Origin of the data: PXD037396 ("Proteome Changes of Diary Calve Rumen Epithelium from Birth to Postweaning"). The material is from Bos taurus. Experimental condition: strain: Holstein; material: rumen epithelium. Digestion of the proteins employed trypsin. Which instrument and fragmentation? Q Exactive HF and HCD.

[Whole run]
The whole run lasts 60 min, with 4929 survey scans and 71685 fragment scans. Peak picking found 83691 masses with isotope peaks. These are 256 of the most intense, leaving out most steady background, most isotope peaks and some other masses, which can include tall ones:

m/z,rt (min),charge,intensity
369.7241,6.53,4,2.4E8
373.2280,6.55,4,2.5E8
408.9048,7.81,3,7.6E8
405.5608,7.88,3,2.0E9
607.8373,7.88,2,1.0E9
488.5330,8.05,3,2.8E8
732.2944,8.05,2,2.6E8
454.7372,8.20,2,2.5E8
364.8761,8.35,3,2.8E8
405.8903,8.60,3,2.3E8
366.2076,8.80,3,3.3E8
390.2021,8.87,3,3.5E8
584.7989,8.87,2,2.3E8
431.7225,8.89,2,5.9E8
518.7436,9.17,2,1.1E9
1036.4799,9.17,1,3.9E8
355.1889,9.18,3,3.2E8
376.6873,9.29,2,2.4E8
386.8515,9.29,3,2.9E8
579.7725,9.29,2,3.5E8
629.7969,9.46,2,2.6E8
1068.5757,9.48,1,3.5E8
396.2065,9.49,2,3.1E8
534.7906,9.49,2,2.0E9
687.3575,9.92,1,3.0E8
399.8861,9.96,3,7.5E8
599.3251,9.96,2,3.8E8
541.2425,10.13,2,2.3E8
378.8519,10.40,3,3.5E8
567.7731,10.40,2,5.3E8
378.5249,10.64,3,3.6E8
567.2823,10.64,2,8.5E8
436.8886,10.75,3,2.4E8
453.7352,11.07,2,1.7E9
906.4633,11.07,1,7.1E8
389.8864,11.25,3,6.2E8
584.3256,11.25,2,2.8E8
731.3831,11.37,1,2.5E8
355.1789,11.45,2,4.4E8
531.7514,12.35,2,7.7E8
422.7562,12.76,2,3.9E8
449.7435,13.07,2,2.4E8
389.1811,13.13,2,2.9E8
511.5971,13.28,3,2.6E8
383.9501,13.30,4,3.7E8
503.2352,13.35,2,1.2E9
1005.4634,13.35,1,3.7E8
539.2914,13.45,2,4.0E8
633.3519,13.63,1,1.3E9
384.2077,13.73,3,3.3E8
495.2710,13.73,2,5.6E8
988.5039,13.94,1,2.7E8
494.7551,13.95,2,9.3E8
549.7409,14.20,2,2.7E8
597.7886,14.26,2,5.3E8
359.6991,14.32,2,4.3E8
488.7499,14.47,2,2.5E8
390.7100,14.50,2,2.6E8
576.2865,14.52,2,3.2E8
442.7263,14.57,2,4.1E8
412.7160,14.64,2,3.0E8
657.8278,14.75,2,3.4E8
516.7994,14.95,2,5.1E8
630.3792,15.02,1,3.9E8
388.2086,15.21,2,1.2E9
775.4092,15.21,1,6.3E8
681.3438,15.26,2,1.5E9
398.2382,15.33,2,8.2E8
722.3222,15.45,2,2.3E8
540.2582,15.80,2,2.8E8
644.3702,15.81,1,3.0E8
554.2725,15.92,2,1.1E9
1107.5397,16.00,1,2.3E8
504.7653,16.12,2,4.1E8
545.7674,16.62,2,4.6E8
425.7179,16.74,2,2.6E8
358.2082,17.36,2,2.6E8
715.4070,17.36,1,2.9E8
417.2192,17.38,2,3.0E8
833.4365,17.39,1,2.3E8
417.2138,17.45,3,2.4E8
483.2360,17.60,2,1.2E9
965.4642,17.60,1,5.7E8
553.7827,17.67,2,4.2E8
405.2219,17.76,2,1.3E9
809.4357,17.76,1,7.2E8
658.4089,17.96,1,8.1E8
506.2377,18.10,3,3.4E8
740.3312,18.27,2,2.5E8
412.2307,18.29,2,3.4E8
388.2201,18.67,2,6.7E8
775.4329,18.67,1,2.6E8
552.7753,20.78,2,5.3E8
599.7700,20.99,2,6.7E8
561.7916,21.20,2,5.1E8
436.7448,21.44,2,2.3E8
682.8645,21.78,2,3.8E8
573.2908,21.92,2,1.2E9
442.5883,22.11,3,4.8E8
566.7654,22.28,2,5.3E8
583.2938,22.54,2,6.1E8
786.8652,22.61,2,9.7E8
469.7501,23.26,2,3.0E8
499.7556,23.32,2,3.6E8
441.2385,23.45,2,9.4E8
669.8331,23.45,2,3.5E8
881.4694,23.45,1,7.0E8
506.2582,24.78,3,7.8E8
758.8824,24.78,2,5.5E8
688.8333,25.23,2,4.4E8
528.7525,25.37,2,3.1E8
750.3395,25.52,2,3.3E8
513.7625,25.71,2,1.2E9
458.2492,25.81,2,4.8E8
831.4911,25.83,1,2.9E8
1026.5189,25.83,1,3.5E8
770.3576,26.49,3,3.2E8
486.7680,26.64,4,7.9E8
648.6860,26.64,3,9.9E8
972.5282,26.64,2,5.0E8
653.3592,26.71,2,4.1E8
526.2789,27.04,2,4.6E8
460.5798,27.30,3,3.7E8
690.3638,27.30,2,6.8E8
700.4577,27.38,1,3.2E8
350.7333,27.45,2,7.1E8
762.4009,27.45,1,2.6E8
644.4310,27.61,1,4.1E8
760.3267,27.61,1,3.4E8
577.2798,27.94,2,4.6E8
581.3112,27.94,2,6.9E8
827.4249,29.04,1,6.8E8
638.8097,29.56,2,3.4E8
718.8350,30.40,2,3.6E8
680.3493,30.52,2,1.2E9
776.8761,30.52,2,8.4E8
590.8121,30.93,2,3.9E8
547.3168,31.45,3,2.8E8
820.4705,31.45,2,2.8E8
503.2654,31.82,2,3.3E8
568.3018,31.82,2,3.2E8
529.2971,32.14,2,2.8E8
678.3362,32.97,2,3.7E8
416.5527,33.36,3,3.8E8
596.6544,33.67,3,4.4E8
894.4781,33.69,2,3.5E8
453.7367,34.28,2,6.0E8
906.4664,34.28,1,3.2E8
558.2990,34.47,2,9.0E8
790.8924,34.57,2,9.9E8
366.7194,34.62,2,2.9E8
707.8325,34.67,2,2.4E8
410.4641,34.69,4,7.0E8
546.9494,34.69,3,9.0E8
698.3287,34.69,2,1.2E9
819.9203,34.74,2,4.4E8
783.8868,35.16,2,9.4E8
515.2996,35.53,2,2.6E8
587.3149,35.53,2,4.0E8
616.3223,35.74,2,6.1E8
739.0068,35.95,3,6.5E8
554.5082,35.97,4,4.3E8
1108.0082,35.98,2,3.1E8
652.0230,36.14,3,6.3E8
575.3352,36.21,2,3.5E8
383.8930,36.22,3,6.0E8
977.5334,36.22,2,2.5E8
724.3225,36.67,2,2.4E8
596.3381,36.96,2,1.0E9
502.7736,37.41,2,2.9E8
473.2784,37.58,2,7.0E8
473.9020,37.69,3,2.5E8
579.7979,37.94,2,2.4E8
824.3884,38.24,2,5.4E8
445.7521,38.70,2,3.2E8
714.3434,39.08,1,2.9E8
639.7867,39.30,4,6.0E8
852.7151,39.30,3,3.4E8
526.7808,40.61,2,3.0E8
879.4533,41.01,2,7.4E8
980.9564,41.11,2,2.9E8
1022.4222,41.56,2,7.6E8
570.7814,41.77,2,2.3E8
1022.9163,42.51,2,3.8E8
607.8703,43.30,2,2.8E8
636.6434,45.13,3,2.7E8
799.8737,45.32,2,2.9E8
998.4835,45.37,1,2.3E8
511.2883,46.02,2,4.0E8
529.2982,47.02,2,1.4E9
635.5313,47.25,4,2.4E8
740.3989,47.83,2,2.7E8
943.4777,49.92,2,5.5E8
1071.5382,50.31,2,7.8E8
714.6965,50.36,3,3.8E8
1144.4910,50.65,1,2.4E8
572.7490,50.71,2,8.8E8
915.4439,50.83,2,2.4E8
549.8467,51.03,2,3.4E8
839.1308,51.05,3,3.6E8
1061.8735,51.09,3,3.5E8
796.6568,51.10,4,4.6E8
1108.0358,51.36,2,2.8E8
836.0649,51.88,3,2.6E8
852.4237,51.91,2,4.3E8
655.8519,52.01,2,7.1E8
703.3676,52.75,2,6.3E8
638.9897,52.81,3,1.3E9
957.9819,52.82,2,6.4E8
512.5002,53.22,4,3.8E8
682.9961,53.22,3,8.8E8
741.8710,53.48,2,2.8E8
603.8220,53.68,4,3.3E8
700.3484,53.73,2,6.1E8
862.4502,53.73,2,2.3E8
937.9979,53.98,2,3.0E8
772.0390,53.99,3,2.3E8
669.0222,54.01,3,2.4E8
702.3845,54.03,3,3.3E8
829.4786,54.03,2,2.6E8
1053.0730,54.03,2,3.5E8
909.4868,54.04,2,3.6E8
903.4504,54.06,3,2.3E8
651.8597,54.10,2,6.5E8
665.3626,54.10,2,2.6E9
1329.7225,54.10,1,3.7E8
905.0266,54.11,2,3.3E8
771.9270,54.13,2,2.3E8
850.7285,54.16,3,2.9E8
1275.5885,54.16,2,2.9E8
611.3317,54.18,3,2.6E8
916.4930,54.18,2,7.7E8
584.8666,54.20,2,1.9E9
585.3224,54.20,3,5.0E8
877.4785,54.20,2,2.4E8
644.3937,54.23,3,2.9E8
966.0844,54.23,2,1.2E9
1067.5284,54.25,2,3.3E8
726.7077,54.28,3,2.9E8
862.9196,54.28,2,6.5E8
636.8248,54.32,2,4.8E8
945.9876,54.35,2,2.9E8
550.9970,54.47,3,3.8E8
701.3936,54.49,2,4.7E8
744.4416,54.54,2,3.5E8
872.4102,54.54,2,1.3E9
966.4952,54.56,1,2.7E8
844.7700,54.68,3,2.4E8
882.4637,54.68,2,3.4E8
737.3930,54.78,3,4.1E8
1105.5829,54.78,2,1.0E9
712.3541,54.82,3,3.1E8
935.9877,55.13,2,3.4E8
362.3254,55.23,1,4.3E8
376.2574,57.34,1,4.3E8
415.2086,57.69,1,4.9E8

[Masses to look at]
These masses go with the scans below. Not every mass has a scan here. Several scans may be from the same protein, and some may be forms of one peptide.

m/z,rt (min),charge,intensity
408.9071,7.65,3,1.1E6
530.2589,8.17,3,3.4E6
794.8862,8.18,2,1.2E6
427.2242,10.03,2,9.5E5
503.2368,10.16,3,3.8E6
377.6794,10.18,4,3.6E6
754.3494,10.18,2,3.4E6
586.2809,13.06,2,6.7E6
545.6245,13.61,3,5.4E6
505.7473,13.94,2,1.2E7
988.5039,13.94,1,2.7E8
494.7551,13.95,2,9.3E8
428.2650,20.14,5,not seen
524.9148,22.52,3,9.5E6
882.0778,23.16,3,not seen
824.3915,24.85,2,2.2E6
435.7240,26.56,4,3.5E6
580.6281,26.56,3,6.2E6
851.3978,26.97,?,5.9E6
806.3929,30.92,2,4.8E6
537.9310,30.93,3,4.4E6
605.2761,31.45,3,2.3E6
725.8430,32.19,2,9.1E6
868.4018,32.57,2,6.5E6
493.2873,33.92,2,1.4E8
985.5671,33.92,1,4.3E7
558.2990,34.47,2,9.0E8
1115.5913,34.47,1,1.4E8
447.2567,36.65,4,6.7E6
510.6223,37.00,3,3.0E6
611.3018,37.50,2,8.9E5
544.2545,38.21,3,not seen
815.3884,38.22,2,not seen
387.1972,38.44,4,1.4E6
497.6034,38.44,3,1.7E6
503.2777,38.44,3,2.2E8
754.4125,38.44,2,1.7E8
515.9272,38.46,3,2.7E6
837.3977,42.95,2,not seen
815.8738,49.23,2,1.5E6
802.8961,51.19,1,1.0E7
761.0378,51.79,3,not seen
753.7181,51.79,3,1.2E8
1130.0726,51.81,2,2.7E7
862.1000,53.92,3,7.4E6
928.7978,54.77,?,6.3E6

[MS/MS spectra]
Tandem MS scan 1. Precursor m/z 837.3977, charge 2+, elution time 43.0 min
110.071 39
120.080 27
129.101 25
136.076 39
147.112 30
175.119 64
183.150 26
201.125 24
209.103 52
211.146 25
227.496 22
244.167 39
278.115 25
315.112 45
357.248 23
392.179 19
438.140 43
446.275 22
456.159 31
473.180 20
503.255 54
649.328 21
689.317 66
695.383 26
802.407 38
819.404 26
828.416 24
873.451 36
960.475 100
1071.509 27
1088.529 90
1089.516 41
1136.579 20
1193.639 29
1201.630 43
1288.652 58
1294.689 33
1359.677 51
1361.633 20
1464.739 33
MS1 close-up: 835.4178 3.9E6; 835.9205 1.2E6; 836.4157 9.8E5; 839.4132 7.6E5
Matched peaks:
y(1) +R: 175.119
y(4) +AEQ: 503.255
y(6) +AD: 689.317
y(7) +I: 802.407
y(8) +A: 873.451
y(9) +S: 960.475
y(10) +Q: 1088.529
y(11) +L: 1201.630
y(12) +S: 1288.652
y(13) +A: 1359.677
b(2) +(+26)-QC(cam): 315.112
b(4) +AS: 473.180
y(10)-NH3: 1071.509
b(4)-NH3: 456.159
internal SL: 201.125
Candidates, best first: {"(+26)-QC(cam)ASLQSAIADAEQR": 0.85}

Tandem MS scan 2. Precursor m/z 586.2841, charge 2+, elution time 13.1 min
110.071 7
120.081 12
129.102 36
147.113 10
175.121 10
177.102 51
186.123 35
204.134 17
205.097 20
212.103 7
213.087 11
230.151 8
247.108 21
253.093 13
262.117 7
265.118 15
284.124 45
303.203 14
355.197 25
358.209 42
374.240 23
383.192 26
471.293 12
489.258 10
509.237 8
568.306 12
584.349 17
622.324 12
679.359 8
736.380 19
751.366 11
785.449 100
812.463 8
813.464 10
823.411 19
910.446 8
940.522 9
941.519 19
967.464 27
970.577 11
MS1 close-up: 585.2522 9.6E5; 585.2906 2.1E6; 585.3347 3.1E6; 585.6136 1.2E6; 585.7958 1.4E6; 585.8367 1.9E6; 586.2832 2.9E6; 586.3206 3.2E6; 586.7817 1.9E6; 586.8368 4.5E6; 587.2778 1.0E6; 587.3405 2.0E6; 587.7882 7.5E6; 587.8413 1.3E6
Matched peaks:
y(1) +K: 147.113
y(7): 679.359
y(8) +G: 736.380
y(9) +S: 823.411
y(10) +S: 910.446
y(11) +G: 967.464
b(2) +GF: 205.097
b(3) +G: 262.117
y(1)-H2O: 129.102
a(2): 177.102
immonium F: 120.081
Candidates, best first: {"GFGSSGGSSSTIK": 0.99}

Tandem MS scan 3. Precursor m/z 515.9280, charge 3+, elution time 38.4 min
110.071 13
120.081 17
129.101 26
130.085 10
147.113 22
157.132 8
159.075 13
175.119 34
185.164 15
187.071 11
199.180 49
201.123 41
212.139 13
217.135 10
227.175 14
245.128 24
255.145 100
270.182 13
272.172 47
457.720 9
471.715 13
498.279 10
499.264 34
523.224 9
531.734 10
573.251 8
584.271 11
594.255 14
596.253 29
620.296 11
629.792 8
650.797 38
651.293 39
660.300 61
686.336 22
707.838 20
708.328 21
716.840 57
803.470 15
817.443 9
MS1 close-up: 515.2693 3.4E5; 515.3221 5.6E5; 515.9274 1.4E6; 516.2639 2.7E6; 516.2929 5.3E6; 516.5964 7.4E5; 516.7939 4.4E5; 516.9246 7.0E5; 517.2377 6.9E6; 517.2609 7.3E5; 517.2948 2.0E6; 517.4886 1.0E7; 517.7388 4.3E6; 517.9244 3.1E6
Matched peaks:
y(1) +K: 147.113
y(8)++: 531.734
y(9)++ +E: 596.253
y(10)++ +K: 660.300
y(11)++ +L: 716.840
b(2) +LL: 227.175
b(7)++: 471.715
b(10)++ +LMN: 650.797
y(1)-H2O: 129.101
y(1)-NH3: 130.085
y(8)-NH3++: 523.224
y(10)-H2O++: 651.293
y(11)-H2O++: 707.838
y(11)-NH3++: 708.328
a(2): 199.180
internal LM-CO: 217.135
internal LM: 245.128
Candidates, best first: {"LLKEYQELMNVK plus a potassium ion in place of a proton (+37.956 Da), site not determined": 0.90}

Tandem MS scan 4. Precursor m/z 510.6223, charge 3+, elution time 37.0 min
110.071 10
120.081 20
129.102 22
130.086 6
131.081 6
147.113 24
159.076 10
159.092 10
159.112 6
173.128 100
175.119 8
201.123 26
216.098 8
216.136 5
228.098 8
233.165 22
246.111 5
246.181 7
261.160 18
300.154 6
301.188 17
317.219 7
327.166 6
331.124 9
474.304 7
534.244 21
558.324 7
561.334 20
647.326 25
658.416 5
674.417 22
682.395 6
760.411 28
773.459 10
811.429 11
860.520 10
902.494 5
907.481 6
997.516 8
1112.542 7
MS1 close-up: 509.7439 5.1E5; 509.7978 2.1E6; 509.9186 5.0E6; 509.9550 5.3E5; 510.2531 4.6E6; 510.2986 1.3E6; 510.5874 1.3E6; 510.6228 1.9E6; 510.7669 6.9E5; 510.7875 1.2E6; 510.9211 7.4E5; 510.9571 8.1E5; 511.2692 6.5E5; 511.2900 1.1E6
Matched peaks:
y(1) +K: 147.113
y(4) +QKA: 474.304
y(6) +AL: 658.416
y(7) +D: 773.459
y(8) +E: 902.494
b(2) +SK: 216.136
y(1)-H2O: 129.102
y(1)-NH3: 130.086
y(2)-NH3: 201.123
Candidates, best first: {"SKLADLEDALQKAK": 0.90}

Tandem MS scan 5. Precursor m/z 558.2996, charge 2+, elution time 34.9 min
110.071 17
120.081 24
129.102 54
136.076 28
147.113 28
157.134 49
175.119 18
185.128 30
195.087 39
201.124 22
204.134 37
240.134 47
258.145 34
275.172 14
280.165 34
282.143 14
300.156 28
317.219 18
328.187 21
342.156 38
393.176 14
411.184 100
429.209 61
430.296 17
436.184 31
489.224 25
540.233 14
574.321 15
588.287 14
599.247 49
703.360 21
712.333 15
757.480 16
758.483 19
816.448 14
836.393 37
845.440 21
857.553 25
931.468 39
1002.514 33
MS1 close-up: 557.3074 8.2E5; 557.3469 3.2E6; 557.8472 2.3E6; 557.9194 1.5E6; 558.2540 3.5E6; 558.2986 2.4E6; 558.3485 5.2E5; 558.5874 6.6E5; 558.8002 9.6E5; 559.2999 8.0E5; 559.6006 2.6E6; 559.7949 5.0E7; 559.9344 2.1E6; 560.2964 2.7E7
Matched peaks:
y(1) +K: 147.113
y(2) +Q: 275.172
y(5) +DAL: 574.321
y(6) +E: 703.360
y(7) +L: 816.448
y(8) +D: 931.468
y(9) +A: 1002.514
b(2) +LA: 185.128
b(3) +D: 300.156
y(1)-H2O: 129.102
y(2)-NH3: 258.145
b(3)-H2O: 282.143
a(2): 157.134
Candidates, best first: {"LADLEDALQK": 0.99}

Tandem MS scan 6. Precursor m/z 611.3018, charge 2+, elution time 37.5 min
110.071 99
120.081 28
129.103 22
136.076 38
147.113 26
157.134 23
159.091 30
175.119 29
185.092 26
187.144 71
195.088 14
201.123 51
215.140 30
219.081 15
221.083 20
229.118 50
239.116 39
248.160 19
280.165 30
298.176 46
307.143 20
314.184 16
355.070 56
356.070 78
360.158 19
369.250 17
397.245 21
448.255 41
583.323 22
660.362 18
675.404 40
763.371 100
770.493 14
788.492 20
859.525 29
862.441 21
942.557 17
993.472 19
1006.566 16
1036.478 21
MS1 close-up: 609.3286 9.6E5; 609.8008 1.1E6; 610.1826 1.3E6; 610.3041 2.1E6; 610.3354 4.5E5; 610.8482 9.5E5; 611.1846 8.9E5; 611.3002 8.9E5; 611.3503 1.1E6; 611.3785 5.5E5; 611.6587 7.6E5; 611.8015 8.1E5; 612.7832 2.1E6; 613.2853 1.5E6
Matched peaks:
y(1) +R: 175.119
y(6): 763.371
y(7) +V: 862.441
y(8) +M: 993.472
b(2) +DL: 229.118
b(3) +M: 360.158
a(2): 201.123
immonium Y: 136.076
Candidates, best first: {"DLMVPNDVYR": 0.90}

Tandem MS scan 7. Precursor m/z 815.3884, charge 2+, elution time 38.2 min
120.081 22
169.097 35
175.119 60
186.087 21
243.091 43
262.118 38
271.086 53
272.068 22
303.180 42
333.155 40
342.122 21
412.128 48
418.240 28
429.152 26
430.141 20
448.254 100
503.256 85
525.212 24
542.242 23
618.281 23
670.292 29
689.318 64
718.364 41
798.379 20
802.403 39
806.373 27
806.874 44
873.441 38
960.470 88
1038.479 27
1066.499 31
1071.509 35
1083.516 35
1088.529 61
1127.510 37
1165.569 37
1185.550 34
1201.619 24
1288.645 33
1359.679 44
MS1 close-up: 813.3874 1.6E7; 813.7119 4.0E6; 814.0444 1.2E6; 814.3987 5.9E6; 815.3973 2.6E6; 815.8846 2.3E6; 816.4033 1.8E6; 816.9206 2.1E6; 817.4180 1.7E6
Matched peaks: no ion series assigned
Candidates, best first: not identified

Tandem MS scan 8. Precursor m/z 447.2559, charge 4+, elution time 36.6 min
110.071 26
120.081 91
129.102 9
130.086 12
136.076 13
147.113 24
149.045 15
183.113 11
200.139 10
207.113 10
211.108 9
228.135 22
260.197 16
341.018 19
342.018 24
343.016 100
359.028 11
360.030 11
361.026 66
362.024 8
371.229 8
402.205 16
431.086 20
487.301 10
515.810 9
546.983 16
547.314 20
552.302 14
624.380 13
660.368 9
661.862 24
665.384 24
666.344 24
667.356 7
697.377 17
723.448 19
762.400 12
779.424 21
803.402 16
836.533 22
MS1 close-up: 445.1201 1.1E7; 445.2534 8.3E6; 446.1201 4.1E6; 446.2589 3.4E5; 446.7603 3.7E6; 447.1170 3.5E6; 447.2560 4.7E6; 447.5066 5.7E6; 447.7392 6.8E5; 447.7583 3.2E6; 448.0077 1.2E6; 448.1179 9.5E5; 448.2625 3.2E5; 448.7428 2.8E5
Matched peaks:
y(1) +K: 147.113
y(6): 666.344
y(7) +H: 803.402
y(7)++: 402.205
y(15)+++: 546.983
y(1)-H2O: 129.102
y(1)-NH3: 130.086
b(12)-H2O++: 661.862
b(14)-NH3++: 762.400
immonium H: 110.071
immonium F: 120.081
immonium Y: 136.076
y(15)+++ isotope: 547.314
Candidates, best first: {"FGLRPTVVLHGYEAVK": 0.85}

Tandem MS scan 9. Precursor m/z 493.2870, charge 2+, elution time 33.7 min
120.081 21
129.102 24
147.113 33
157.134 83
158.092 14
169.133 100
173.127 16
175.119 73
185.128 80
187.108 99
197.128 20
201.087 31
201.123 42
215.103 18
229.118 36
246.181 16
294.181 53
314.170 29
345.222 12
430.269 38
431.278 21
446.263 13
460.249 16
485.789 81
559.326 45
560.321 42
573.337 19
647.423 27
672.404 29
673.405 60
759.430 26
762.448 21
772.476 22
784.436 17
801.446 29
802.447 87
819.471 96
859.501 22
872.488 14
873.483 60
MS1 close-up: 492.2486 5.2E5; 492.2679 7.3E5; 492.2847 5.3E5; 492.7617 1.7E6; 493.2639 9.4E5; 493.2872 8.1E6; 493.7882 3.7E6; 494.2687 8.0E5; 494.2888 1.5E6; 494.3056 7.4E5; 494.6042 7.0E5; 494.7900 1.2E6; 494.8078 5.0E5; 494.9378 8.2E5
Matched peaks:
y(1) +R: 175.119
y(6): 672.404
y(7) +E: 801.446
y(8) +A: 872.488
b(2) +LA: 185.128
b(3) +E: 314.170
y(1)-NH3: 158.092
a(2): 157.134
Candidates, best first: {"LAELEAALR": 0.90}

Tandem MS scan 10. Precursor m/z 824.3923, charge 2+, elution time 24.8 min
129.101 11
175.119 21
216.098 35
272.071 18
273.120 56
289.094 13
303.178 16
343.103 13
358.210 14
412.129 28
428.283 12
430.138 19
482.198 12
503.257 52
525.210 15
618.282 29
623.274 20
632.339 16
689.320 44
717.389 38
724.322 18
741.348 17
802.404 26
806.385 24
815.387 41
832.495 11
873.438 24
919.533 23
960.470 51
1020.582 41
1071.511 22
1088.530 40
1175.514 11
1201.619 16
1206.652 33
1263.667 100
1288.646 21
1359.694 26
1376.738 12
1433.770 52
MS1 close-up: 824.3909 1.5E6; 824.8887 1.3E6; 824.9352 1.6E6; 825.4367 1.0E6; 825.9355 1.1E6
Against scan 1, this peptide measures about 26.01 Da lighter. The peaks in common include that scan's y(6), y(7), y(8), y(9), y(10), y(11), y(12) and y(13). Shifted by that mass: scan 1's b(2) to 289.094.
Matched peaks:
y(1) +R: 175.119
y(2) +Q: 303.178
y(4) +AE: 503.257
y(5) +D: 618.282
y(6) +A: 689.320
y(7) +I: 802.404
y(8) +A: 873.438
y(9) +S: 960.470
y(10) +Q: 1088.530
y(11) +L: 1201.619
y(12) +S: 1288.646
y(13) +A: 1359.694
b(2) +QC(cam): 289.094
y(10)-NH3: 1071.511
b(2)-NH3: 272.071
b(3)-NH3: 343.103
b(4)-NH3: 430.138
p-H2O++: 815.387
internal QS: 216.098
Candidates, best first: {"QC(cam)ASLQSAIADAEQR": 0.99}

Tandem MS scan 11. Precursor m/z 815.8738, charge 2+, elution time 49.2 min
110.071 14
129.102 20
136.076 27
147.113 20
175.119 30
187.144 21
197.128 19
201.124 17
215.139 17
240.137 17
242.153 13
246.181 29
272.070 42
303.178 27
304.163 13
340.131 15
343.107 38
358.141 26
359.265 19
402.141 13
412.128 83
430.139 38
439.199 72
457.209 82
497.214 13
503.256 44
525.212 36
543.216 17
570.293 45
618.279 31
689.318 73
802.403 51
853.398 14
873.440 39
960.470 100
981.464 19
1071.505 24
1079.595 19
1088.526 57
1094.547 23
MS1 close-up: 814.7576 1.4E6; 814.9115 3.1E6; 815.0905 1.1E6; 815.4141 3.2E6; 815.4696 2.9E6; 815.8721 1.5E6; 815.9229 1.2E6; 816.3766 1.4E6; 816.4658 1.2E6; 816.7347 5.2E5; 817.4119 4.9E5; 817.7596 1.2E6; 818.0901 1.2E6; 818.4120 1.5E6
Relative to scan 10, the neutral mass is about 17.04 Da lighter. The peaks in common include scan 10's y(2), y(4), y(5), y(6), y(7), y(8), y(9) and y(10).
Matched peaks:
y(1) +R: 175.119
y(2) +Q: 303.178
y(4) +AE: 503.256
y(5) +D: 618.279
y(6) +A: 689.318
y(7) +I: 802.403
y(8) +A: 873.440
y(9) +S: 960.470
y(10) +Q: 1088.526
b(2) +(pyro)-QC(cam): 272.070
b(3) +A: 343.107
b(4) +S: 430.139
b(5) +L: 543.216
y(10)-NH3: 1071.505
b(4)-H2O: 412.128
b(5)-H2O: 525.212
a(4): 402.141
internal SL: 201.124
Candidates, best first: {"(pyro)-QC(cam)ASLQSAIADAEQR": 0.99}

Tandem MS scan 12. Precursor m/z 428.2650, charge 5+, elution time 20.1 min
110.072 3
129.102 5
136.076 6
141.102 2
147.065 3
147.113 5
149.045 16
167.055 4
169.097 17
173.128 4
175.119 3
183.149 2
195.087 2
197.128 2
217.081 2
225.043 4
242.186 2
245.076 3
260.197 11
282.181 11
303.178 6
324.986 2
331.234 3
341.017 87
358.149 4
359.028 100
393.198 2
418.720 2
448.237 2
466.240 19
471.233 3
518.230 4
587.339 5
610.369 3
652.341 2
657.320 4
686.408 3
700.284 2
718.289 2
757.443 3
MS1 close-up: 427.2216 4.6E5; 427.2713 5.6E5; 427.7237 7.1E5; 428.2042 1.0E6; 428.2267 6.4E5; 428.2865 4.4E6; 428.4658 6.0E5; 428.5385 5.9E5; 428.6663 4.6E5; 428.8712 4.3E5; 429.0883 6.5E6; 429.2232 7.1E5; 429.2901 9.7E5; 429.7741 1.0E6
Matched peaks:
y(1) +K: 147.113
y(2) +L: 260.197
b(5): 686.408
y(1)-H2O: 129.102
y(2)-H2O: 242.186
Candidates, best first: {"RRLLM(ox)LLIALGLTQGDPLK": 0.30, "KPILKPNKPLILANHVGER": 0.25}
More than one peptide fits the precursor and some of the fragments.

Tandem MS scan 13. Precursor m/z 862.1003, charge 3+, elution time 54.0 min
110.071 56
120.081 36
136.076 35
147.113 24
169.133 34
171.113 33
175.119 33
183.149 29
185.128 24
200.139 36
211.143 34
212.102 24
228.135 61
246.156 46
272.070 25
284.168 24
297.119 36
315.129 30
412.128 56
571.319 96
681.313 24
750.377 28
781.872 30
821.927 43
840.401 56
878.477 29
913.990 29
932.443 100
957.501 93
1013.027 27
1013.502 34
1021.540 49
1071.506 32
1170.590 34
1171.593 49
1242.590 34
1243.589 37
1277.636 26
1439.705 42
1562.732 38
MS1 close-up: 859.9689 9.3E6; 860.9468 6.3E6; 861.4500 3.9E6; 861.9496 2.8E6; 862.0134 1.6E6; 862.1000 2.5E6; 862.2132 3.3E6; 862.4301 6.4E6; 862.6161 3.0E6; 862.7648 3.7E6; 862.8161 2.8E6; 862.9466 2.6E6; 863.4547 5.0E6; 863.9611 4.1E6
Matched peaks:
y(1) +R: 175.119
y(2) +A: 246.156
y(15)++: 821.927
y(16)++ +I: 878.477
y(17)++ +A: 913.990
y(18)++ +S: 957.501
y(19)++ +Q: 1021.540
b(2) +(pyro)-QC(cam): 272.070
y(19)-NH3++: 1013.027
b(4)-H2O: 412.128
Candidates, best first: {"(pyro)-QC(cam)ASLQSAIADAEQRGELALKDAR": 0.90}

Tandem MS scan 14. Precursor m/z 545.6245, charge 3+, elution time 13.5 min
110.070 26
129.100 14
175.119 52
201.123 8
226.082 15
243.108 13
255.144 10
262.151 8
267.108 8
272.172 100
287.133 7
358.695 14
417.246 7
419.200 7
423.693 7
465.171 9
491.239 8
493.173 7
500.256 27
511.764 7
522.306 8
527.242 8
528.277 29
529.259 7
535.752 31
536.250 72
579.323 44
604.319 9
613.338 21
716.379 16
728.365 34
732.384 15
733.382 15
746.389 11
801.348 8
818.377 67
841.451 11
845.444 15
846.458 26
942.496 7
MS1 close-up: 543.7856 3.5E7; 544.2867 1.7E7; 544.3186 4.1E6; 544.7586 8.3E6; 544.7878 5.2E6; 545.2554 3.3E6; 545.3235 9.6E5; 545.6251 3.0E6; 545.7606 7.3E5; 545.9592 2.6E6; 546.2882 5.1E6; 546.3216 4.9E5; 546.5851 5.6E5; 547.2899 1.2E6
Matched peaks:
y(1) +R: 175.119
y(2) +P: 272.172
y(4) +NN: 500.256
y(5) +I: 613.338
y(6) +D: 728.365
y(7) +L: 841.451
y(8) +T: 942.496
b(9)++: 511.764
y(2)-NH3: 255.144
b(5)-H2O: 604.319
immonium H: 110.070
Candidates, best first: {"VKEHQATLDINNPR": 0.99}

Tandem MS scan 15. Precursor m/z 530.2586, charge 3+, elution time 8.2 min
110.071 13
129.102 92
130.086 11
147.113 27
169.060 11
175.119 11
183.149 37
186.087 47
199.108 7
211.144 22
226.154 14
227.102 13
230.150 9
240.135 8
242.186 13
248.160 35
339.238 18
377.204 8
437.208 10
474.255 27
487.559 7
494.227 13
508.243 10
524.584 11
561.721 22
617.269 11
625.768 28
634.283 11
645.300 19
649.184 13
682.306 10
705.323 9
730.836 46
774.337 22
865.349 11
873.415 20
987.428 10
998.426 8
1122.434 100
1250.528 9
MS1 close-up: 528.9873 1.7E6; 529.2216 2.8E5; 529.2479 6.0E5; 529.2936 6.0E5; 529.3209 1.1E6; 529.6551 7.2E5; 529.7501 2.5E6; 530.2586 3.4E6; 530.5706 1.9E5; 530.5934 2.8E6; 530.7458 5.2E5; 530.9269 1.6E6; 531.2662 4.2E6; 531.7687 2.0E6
Matched peaks:
y(1) +K: 147.113
y(2) +T: 248.160
y(3) +E: 377.204
y(4) +P: 474.255
y(5) +C(cam): 634.283
y(6) +A: 705.323
y(7) +C(cam): 865.349
y(9) +PC(cam): 1122.434
y(9)++: 561.721
y(10) +K: 1250.528
y(10)++: 625.768
y(11)++ +L: 682.306
y(12)++ +P: 730.836
y(12)+++: 487.559
b(2) +KP: 226.154
b(3) +L: 339.238
y(1)-H2O: 129.102
y(1)-NH3: 130.086
y(2)-H2O: 230.150
p-NH3+++: 524.584
internal PL-CO: 183.149
internal PE-CO: 199.108
internal PL: 211.144
internal PE: 227.102
internal LK: 242.186
internal PC(cam)C(cam)AC(cam): 649.184
Candidates, best first: {"KPLKPC(cam)C(cam)AC(cam)PETK": 0.99}

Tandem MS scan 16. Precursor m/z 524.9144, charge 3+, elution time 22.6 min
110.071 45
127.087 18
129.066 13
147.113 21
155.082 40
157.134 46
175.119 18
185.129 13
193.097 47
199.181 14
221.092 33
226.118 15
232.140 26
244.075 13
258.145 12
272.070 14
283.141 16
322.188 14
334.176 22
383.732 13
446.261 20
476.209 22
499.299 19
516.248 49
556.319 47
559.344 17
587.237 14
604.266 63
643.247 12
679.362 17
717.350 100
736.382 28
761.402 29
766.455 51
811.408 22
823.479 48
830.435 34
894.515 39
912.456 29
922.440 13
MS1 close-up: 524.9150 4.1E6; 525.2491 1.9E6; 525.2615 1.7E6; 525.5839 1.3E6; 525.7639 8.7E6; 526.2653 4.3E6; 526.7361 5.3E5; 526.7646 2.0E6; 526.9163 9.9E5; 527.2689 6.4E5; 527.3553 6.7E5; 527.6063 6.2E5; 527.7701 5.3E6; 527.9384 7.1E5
Against scan 2, this peptide measures about 401.17 Da heavier. The peaks in common include that scan's y(1), y(7) and y(8).
Matched peaks:
y(1) +K: 147.113
y(7): 679.362
y(8) +G: 736.382
b(2) +AI: 185.129
a(2): 157.134
Candidates, best first: {"AIGC(cam)GFGSSGGSSSTIK": 0.90}

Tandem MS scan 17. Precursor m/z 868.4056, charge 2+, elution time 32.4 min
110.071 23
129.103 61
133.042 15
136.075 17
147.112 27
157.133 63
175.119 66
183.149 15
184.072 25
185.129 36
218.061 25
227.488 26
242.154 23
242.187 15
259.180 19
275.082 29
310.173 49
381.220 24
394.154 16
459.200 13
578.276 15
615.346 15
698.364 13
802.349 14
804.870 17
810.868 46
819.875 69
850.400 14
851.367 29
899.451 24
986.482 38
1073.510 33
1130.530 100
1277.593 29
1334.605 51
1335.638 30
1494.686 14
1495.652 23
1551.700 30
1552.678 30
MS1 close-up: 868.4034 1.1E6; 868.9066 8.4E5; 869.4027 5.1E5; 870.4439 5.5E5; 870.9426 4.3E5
Matched peaks:
y(2) +KY: 310.173
y(6): 698.364
y(9) +GGS: 899.451
y(10) +S: 986.482
y(11) +S: 1073.510
y(12) +G: 1130.530
y(13) +F: 1277.593
y(14) +G: 1334.605
y(16) +GC(cam): 1551.700
b(2) +AI: 185.129
b(3) +G: 242.154
b(5) +C(cam)G: 459.200
a(2): 157.133
internal GC(cam): 218.061
internal IK: 242.187
internal GC(cam)G: 275.082
immonium C(cam): 133.042
immonium Y: 136.075
Candidates, best first: {"AIGC(cam)GFGSSGGSSSTIKY": 0.99}

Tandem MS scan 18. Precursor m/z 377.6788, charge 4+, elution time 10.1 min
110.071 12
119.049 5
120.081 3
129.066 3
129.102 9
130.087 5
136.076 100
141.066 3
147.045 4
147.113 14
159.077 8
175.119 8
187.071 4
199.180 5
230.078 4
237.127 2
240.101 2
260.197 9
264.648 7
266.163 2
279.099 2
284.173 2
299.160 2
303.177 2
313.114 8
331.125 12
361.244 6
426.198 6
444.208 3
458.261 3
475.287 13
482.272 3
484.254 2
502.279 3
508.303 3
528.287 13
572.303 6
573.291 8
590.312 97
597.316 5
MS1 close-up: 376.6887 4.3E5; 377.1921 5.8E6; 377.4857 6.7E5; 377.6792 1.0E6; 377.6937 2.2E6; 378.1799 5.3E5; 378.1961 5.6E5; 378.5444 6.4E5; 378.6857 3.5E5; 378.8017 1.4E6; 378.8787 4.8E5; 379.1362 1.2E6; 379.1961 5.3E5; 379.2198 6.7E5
Matched peaks:
y(1) +K: 147.113
y(2) +H: 284.173
y(4) +EA: 484.254
b(2) +GE: 187.071
y(1)-H2O: 129.102
y(1)-NH3: 130.087
y(2)-H2O: 266.163
a(2): 159.077
immonium H: 110.071
Candidates, best first: {"GEEQC(cam)GHLIEAHK": 0.90}

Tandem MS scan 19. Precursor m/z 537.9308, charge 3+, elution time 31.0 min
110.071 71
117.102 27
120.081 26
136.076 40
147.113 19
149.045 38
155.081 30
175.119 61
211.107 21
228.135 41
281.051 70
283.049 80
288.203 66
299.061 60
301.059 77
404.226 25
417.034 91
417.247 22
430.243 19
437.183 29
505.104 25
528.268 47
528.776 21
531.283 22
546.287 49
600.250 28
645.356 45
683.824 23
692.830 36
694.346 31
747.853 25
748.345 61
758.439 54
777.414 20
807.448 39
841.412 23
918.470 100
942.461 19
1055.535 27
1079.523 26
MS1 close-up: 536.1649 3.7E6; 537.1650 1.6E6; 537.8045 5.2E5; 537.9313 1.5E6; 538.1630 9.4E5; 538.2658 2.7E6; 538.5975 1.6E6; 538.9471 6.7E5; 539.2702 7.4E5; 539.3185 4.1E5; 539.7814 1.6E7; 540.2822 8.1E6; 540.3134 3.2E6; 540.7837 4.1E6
Matched peaks:
y(1) +R: 175.119
y(2) +L: 288.203
y(3) +E: 417.247
y(4) +E: 546.287
y(5) +V: 645.356
y(6) +L: 758.439
y(7) +C(cam): 918.470
y(8) +H: 1055.535
y(8)++: 528.268
y(11)++ +EEA: 692.830
b(2) +VQ: 228.135
y(11)-H2O++: 683.824
y(12)-H2O++: 747.853
y(12)-NH3++: 748.345
b(2)-NH3: 211.107
immonium H: 110.071
Candidates, best first: {"VQEEAHC(cam)LVEELR": 0.99}

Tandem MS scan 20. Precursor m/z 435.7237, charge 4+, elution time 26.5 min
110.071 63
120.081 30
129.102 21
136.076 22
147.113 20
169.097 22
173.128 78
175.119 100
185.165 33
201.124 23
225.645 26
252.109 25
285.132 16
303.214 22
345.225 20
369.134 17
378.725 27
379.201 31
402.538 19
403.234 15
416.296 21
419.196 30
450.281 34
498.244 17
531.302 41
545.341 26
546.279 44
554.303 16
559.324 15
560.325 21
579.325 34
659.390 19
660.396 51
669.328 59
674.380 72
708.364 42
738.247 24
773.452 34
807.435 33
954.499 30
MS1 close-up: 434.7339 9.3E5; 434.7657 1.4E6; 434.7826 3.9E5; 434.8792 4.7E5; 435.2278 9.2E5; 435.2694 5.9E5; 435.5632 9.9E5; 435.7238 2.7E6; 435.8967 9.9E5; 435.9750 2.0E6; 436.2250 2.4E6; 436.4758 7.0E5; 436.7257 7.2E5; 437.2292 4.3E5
Against scan 19, the neutral mass is about 128.10 Da heavier. Moved by the same mass: that scan's y(1) to 303.214 (y(2) here), y(2) to 416.296 (y(3) here), y(3) to 545.341 (y(4) here), y(4) to 674.380 (y(5) here), y(5) to 773.452 (y(6) here).
Matched peaks:
y(1) +K: 147.113
y(2) +R: 303.214
y(3) +L: 416.296
y(4) +E: 545.341
y(5) +E: 674.380
y(6) +V: 773.452
y(1)-H2O: 129.102
immonium H: 110.071
Candidates, best first: {"VQEEAHC(cam)LVEELRK": 0.90}

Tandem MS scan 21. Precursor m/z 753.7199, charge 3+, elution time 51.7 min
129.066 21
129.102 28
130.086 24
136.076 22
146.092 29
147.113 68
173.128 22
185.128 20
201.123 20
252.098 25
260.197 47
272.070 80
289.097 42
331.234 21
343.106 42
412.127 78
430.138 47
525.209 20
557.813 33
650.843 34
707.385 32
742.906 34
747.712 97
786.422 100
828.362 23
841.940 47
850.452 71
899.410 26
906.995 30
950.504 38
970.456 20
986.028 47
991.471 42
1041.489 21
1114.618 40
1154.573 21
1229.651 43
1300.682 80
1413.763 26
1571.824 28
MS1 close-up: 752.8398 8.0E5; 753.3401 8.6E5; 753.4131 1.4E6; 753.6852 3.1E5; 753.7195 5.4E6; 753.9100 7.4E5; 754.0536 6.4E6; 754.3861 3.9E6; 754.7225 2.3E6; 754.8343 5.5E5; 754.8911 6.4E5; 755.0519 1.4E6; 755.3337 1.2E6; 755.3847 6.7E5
Against scan 10, the neutral mass is about 611.37 Da heavier. Recurring here: that scan's b(2). Shifted by that mass: scan 10's y(4) to 1114.618 (y(10) here), y(5) to 1229.651 (y(11) here), y(6) to 1300.682 (y(12) here), y(7) to 1413.763 (y(13) here), y(9) to 1571.824 (y(15) here).
Matched peaks:
y(1) +K: 147.113
y(2) +L: 260.197
y(3) +A: 331.234
y(10): 1114.618
y(10)++: 557.813
y(11) +D: 1229.651
y(12) +A: 1300.682
y(12)++: 650.843
y(13) +I: 1413.763
y(13)++: 707.385
y(14)++ +A: 742.906
y(15) +S: 1571.824
y(15)++: 786.422
y(16)++ +Q: 850.452
y(17)++ +L: 906.995
y(18)++ +S: 950.504
y(19)++ +A: 986.028
b(2) +QC(cam): 289.097
y(1)-H2O: 129.102
y(1)-NH3: 130.086
y(16)-NH3++: 841.940
b(2)-NH3: 272.070
b(3)-NH3: 343.106
b(4)-NH3: 430.138
b(8)-H2O: 828.362
b(17)-H2O++: 899.410
b(19)-H2O++: 991.471
p-H2O+++: 747.712
internal SL-CO: 173.128
internal AI: 185.128
internal SL: 201.123
Candidates, best first: {"QC(cam)ASLQSAIADAEQRGELALK": 0.99}

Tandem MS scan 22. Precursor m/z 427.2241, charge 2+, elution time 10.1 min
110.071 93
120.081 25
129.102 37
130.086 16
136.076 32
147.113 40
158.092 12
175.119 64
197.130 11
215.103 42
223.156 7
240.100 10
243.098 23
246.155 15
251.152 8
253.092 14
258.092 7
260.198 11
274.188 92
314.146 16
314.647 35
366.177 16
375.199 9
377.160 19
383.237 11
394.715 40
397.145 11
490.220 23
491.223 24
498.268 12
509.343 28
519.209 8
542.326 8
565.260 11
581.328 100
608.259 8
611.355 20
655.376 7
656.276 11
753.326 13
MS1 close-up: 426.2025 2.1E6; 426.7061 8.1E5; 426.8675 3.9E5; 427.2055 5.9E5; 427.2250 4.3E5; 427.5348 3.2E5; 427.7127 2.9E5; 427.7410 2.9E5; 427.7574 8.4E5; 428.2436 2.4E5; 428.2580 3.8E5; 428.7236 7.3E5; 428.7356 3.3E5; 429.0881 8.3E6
Matched peaks:
y(1) +K: 147.113
y(3) +HV: 383.237
y(4) +D: 498.268
y(5) +I: 611.355
b(2) +(+26)-SE: 243.098
b(5) +IDH: 608.259
y(1)-H2O: 129.102
y(1)-NH3: 130.086
a(2): 215.103
internal IDH: 366.177
immonium H: 110.071
Candidates, best first: {"(+26)-SEIDHVK": 0.65, "(+26)-SELDHVK": 0.20}
These differ only by I and L, which have the same mass.

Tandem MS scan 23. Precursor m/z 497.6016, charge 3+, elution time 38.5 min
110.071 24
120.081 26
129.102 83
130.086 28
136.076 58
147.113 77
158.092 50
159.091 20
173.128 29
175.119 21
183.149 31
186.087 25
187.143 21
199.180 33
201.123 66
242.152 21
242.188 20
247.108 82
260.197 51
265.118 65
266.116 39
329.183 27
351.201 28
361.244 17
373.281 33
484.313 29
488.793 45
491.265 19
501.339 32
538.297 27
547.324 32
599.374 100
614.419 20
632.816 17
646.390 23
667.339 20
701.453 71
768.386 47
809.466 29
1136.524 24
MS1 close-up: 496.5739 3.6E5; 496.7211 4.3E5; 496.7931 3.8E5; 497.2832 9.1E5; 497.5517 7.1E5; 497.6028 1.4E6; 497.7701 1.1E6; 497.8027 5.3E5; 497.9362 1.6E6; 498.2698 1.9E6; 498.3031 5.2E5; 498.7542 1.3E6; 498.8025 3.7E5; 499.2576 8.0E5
Matched peaks:
y(1) +K: 147.113
y(4) +MNV: 491.265
y(9): 1136.524
y(10)++ +K: 632.816
b(4): 484.313
y(1)-H2O: 129.102
y(1)-NH3: 130.086
a(2): 199.180
immonium Y: 136.076
Candidates, best first: {"LLKEYQ(-nh3)ELMNVK": 0.35}

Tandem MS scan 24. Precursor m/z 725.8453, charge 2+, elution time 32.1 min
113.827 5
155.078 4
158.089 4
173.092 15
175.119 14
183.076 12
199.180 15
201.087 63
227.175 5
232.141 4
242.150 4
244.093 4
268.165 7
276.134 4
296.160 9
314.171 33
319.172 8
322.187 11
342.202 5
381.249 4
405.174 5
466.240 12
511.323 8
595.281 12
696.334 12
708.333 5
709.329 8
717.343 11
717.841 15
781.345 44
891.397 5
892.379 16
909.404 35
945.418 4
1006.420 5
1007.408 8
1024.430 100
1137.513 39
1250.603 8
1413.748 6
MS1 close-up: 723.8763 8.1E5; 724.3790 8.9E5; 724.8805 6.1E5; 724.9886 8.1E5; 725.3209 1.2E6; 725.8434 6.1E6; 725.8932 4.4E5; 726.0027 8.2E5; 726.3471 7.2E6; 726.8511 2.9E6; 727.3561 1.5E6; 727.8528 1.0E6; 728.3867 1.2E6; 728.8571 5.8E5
Matched peaks:
y(1) +R: 175.119
y(2) +G: 232.141
y(3) +S: 319.172
y(4) +F: 466.240
y(5) +E: 595.281
y(7) +GE: 781.345
y(8) +Q: 909.404
y(9) +D: 1024.430
y(10) +I: 1137.513
y(11) +L: 1250.603
b(2) +EA: 201.087
b(3) +L: 314.171
y(8)-H2O: 891.397
y(8)-NH3: 892.379
y(9)-H2O: 1006.420
y(9)-NH3: 1007.408
b(2)-H2O: 183.076
b(3)-H2O: 296.160
a(2): 173.092
internal LI-CO: 199.180
internal LI: 227.175
internal DQ: 244.093
internal LID: 342.202
Candidates, best first: {"EALIDQGEEFSGR": 0.99}

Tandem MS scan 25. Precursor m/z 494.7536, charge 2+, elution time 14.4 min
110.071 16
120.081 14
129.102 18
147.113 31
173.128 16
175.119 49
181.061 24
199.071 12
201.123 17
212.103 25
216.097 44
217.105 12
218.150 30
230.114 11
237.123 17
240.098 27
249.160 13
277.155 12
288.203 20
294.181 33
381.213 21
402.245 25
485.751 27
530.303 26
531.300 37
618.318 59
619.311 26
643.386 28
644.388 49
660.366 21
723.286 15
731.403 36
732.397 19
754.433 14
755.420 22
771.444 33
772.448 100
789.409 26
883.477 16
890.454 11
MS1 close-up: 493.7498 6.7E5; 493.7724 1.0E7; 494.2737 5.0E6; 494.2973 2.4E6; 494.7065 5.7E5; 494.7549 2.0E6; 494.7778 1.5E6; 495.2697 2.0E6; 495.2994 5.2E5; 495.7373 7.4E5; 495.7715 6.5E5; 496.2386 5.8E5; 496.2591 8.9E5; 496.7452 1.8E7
Matched peaks:
y(1) +R: 175.119
y(3) +IN: 402.245
y(5) +SE: 618.318
y(6) +I: 731.403
b(2)-H2O: 240.098
a(2): 230.114
p-H2O++: 485.751
Candidates, best first: {"QEISEINR": 0.99}

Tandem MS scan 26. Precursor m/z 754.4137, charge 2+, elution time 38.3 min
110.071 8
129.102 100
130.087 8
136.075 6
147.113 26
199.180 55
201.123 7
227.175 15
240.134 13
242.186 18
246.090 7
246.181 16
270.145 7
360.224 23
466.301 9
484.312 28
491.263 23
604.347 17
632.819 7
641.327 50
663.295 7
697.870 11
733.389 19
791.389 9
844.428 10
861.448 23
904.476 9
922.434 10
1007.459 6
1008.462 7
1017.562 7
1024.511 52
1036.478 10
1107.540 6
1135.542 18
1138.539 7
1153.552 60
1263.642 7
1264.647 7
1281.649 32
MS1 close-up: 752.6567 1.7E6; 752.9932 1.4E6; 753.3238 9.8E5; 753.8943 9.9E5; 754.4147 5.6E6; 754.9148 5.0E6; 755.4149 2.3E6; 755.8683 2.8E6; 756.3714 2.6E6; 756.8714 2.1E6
Compared with scan 3, the neutral mass is about 37.95 Da lighter. Recurring here: scan 3's b(2) and y(1). Moved by the same mass, divided by the ion's charge: scan 3's y(10)++ to 641.327, y(11)++ to 697.870.
Matched peaks:
y(1) +K: 147.113
y(2) +V: 246.181
y(3) +N: 360.224
y(4) +M: 491.263
y(5) +L: 604.347
y(6) +E: 733.389
y(7) +Q: 861.448
y(8) +Y: 1024.511
y(9) +E: 1153.552
y(10) +K: 1281.649
y(10)++: 641.327
y(11)++ +L: 697.870
b(2) +LL: 227.175
b(4) +KE: 484.312
b(7) +YQE: 904.476
b(8) +L: 1017.562
y(1)-H2O: 129.102
y(1)-NH3: 130.087
y(7)-NH3: 844.428
y(9)-H2O: 1135.542
y(10)-H2O: 1263.642
y(10)-NH3++: 632.819
b(4)-H2O: 466.301
a(2): 199.180
internal LK: 242.186
internal MN: 246.090
immonium Y: 136.075
y(10)-H2O isotope: 1264.647
Candidates, best first: {"LLKEYQELMNVK": 0.99}

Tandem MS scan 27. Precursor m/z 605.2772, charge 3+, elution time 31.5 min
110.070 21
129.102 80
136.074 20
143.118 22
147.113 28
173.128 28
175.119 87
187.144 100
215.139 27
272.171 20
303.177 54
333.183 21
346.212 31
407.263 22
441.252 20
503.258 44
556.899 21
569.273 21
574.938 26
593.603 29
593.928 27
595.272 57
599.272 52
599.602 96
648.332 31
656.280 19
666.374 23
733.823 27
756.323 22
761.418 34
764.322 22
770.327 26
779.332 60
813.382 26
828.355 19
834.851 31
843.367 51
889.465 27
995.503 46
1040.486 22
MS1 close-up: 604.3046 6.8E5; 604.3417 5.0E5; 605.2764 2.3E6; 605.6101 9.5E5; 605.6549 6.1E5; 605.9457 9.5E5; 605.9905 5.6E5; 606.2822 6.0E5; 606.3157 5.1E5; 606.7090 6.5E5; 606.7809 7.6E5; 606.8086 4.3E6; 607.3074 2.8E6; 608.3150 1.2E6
Matched peaks:
y(1) +R: 175.119
y(2) +Q: 303.177
y(4) +AE: 503.258
y(14)++: 779.332
y(15)++ +Q: 843.367
b(12)++: 656.280
b(14)++ +AE: 756.323
y(14)-H2O++: 770.327
y(15)-NH3++: 834.851
p-H2O+++: 599.272
p-NH3+++: 599.602
Candidates, best first: {"KQC(cam)ASLQSAIADAEQR + a calcium ion in place of two protons (+37.947 Da) (site open)": 0.35}

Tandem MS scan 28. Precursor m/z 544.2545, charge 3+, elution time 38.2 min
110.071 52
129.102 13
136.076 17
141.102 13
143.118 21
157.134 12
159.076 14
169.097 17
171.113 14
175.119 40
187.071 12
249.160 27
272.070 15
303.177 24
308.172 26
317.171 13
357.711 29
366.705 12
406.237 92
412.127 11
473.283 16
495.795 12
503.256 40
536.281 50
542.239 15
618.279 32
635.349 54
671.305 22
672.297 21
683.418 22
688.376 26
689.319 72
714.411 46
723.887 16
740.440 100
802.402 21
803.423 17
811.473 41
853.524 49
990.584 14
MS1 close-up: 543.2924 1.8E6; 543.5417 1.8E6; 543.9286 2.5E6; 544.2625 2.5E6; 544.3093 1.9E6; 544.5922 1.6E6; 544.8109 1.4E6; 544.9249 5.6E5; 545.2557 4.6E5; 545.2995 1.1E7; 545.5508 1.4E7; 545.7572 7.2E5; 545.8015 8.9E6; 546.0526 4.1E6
The same neutral mass as scan 11, at another charge, but 11 min earlier. The peaks in common include scan 11's b(2), y(1), y(2), y(4), y(5), y(6) and y(7).
Matched peaks:
y(1) +R: 175.119
y(2) +Q: 303.177
y(4) +AE: 503.256
y(5) +D: 618.279
y(6) +A: 689.319
y(7) +I: 802.402
b(2) +(pyro)-QC(cam): 272.070
y(6)-H2O: 671.305
y(6)-NH3: 672.297
b(4)-H2O: 412.127
Candidates, best first: {"(pyro)-QC(cam)ASLQSAIADAEQR": 0.99}

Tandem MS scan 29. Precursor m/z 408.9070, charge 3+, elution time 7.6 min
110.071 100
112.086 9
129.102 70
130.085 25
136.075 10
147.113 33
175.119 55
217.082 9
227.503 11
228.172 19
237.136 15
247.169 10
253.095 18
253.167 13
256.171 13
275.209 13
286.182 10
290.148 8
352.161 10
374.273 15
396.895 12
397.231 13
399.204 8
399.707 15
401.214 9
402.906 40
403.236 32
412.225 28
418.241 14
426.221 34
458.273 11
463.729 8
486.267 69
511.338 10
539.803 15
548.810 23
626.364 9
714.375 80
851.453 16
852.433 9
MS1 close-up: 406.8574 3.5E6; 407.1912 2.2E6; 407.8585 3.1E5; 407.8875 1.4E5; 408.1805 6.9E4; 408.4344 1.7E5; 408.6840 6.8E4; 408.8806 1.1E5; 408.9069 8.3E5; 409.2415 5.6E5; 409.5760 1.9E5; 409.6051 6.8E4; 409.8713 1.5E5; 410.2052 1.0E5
Matched peaks:
y(1) +K: 147.113
y(2) +K: 275.209
y(3) +V: 374.273
y(4) +H: 511.338
y(4)++: 256.171
y(5) +D: 626.364
b(4): 486.267
b(6) +ID: 714.375
b(7)++ +H: 426.221
b(9)++ +VK: 539.803
y(1)-H2O: 129.102
y(1)-NH3: 130.085
b(2)-NH3: 253.167
a(4): 458.273
p-H2O+++: 402.906
p-NH3+++: 403.236
internal SE: 217.082
internal VK: 228.172
internal HV: 237.136
internal DH: 253.095
internal DHV: 352.161
immonium H: 110.071
immonium R-NH3: 112.086
Candidates, best first: {"LRSEIDHVKK": 0.95, "LRSELDHVKK": 0.05}
These differ only by I and L, which have the same mass.

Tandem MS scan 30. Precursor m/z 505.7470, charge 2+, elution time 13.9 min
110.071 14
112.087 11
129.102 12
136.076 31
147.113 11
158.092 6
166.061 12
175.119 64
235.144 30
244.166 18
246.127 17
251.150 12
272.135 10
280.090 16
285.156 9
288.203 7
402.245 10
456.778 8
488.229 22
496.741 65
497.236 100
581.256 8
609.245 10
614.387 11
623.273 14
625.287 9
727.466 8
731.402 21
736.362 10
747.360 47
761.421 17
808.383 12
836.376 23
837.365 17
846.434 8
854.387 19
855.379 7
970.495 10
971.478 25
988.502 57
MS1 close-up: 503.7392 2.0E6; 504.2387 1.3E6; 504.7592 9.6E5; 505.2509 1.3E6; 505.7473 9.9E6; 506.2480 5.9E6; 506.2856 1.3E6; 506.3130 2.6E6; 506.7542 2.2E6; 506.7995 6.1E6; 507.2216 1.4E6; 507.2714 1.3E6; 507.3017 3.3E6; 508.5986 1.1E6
Matched peaks: no ion series assigned
Candidates, best first: not identified

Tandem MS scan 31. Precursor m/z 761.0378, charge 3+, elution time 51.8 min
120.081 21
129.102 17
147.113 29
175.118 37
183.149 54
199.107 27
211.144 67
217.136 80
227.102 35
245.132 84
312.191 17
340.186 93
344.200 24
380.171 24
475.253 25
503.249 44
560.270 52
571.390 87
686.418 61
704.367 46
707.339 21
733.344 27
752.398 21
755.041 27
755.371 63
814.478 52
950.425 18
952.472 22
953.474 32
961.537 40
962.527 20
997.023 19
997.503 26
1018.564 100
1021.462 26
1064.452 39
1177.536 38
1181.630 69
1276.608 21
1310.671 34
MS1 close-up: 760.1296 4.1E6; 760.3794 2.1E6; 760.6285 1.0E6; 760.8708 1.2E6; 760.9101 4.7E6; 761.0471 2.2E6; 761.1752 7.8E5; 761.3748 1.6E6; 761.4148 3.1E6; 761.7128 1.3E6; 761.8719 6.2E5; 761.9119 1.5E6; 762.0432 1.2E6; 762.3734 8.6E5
Matched peaks:
y(1) +K: 147.113
y(19)++: 997.023
y(1)-H2O: 129.102
p-H2O+++: 755.041
p-NH3+++: 755.371
Candidates, best first: {"QC(cam)ASLQSAIADAEQRGELALK with a sodium ion in place of a proton (+21.982 Da); the site is not settled": 0.35}

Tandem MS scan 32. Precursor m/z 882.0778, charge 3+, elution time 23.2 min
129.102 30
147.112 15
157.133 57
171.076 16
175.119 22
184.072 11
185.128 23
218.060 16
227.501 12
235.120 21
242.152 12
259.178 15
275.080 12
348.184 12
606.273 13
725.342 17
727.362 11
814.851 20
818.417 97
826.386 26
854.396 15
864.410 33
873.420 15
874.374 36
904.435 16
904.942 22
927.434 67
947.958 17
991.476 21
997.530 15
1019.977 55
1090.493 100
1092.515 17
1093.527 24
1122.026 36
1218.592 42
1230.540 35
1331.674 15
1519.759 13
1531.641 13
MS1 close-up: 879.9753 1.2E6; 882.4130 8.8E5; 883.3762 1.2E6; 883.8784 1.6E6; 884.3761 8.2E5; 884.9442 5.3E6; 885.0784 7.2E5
Relative to scan 17, the neutral mass is about 908.41 Da heavier. Shared peaks include scan 17's b(2) and b(3). Moved by the same mass: scan 17's y(2) to 1218.592 (y(11) here).
Matched peaks:
y(1) +R: 175.119
y(7): 725.342
y(8) +T: 826.386
y(9) +T: 927.434
y(10) +Y: 1090.493
y(11) +K: 1218.592
y(12) +I: 1331.674
y(14) +ST: 1519.759
y(18)++: 904.435
y(19)++ +S: 947.958
y(20)++ +S: 991.476
y(21)++ +G: 1019.977
y(22)++ +F: 1093.527
y(23)++ +G: 1122.026
y(25)++ +GC(cam): 1230.540
b(2) +AI: 185.128
b(3) +G: 242.152
b(6) +C(cam)GF: 606.273
a(2): 157.133
internal GC(cam): 218.060
internal GC(cam)G: 275.080
y(18)++ isotope: 904.942
Candidates, best first: {"AIGC(cam)GFGSSGGSSSTIKYTTTTSSSSR": 0.99}

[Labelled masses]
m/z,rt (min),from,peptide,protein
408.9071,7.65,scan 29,LRSEIDHVKK,KRT6A
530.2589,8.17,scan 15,KPLKPC(cam)C(cam)AC(cam)PETK,COX17
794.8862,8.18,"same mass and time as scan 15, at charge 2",KPLKPC(cam)C(cam)AC(cam)PETK,COX17
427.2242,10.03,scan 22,(+26)-SEIDHVK (I or L uncertain),KRT6A
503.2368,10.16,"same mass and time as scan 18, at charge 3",GEEQC(cam)GHLIEAHK,COX17
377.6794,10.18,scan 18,GEEQC(cam)GHLIEAHK,COX17
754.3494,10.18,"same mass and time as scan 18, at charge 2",GEEQC(cam)GHLIEAHK,COX17
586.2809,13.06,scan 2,GFGSSGGSSSTIK,KRT6A
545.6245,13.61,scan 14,VKEHQATLDINNPR,CYP2C90
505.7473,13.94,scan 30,unlabelled,-
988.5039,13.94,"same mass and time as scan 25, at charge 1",QEISEINR,KRT6A
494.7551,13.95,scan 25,QEISEINR,KRT6A
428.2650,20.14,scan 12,RRLLM(ox)LLIALGLTQGDPLK (only a guess),-
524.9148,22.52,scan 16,AIGC(cam)GFGSSGGSSSTIK,KRT6A
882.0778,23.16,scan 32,AIGC(cam)GFGSSGGSSSTIKYTTTTSSSSR,KRT6A
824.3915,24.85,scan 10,QC(cam)ASLQSAIADAEQR,KRT6A
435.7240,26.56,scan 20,VQEEAHC(cam)LVEELRK,CYP2C90
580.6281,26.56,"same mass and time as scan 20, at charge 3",VQEEAHC(cam)LVEELRK,CYP2C90
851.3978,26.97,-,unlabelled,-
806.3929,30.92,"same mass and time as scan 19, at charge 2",VQEEAHC(cam)LVEELR,CYP2C90
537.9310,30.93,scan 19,VQEEAHC(cam)LVEELR,CYP2C90
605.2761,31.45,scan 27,"KQC(cam)ASLQSAIADAEQR plus a calcium ion in place of two protons (+37.947 Da), site not determined (only a guess)","KRT6A, if the peptide is right"
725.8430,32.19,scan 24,EALIDQGEEFSGR,CYP2C90
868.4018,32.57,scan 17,AIGC(cam)GFGSSGGSSSTIKY,KRT6A
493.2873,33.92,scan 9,LAELEAALR,KRT78 (or a close relative)
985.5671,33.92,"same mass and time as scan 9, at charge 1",LAELEAALR,KRT78 (or a close relative)
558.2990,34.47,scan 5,LADLEDALQK,KRT6A
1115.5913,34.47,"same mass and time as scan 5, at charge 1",LADLEDALQK,KRT6A
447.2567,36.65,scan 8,FGLRPTVVLHGYEAVK,CYP2C90
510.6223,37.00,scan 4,SKLADLEDALQKAK,KRT6A
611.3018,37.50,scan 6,DLMVPNDVYR,a variant or close relative of ANPEP
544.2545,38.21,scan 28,(pyro)-QC(cam)ASLQSAIADAEQR,KRT6A
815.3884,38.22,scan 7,unlabelled,-
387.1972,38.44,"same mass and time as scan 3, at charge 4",LLKEYQELMNVK with a potassium ion in place of a proton (+37.956 Da); the site is not settled,KRT6A
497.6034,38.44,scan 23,LLKEYQ(-nh3)ELMNVK (only a guess),"KRT6A, if the peptide is right"
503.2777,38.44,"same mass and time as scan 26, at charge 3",LLKEYQELMNVK,KRT6A
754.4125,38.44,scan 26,LLKEYQELMNVK,KRT6A
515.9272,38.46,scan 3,LLKEYQELMNVK with a potassium ion in place of a proton (+37.956 Da) (unlocalised),KRT6A
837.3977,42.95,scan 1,(+26)-QC(cam)ASLQSAIADAEQR,KRT6A
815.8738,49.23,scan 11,(pyro)-QC(cam)ASLQSAIADAEQR,KRT6A
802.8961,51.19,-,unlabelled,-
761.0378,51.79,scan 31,"QC(cam)ASLQSAIADAEQRGELALK, carrying a sodium ion in place of a proton (+21.982 Da) at an undetermined site (only a guess)","KRT6A, if the peptide is right"
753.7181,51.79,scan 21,QC(cam)ASLQSAIADAEQRGELALK,KRT6A
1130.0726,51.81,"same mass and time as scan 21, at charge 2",QC(cam)ASLQSAIADAEQRGELALK,KRT6A
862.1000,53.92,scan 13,(pyro)-QC(cam)ASLQSAIADAEQRGELALKDAR,KRT6A
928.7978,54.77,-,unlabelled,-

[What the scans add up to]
- Scans 1, 2, 3, 4, 5, 10, 11, 13, 16, 17, 21, 22, 25, 26, 28, 29 and 32: 13 peptides of KRT6A protein (KRT6A, A4FV94). These scans cover residues 379-386, 391-438, 444-455 and 540-566 of its 571 residues. Scans 23, 27 and 31 may belong here too.
- Scans 8, 14, 19, 20 and 24: 5 peptides of unspecific monooxygenase (CYP2C90, A0AAA9TR99). These scans cover residues 69-97, 145-158 and 248-261 of its 503 residues.
- Scans 15 and 18: 2 peptides of Cytochrome c oxidase copper chaperone COX17 (COX17, A0ABI0P376). These scans cover residues 43-55 and 66-78 of its 88 residues.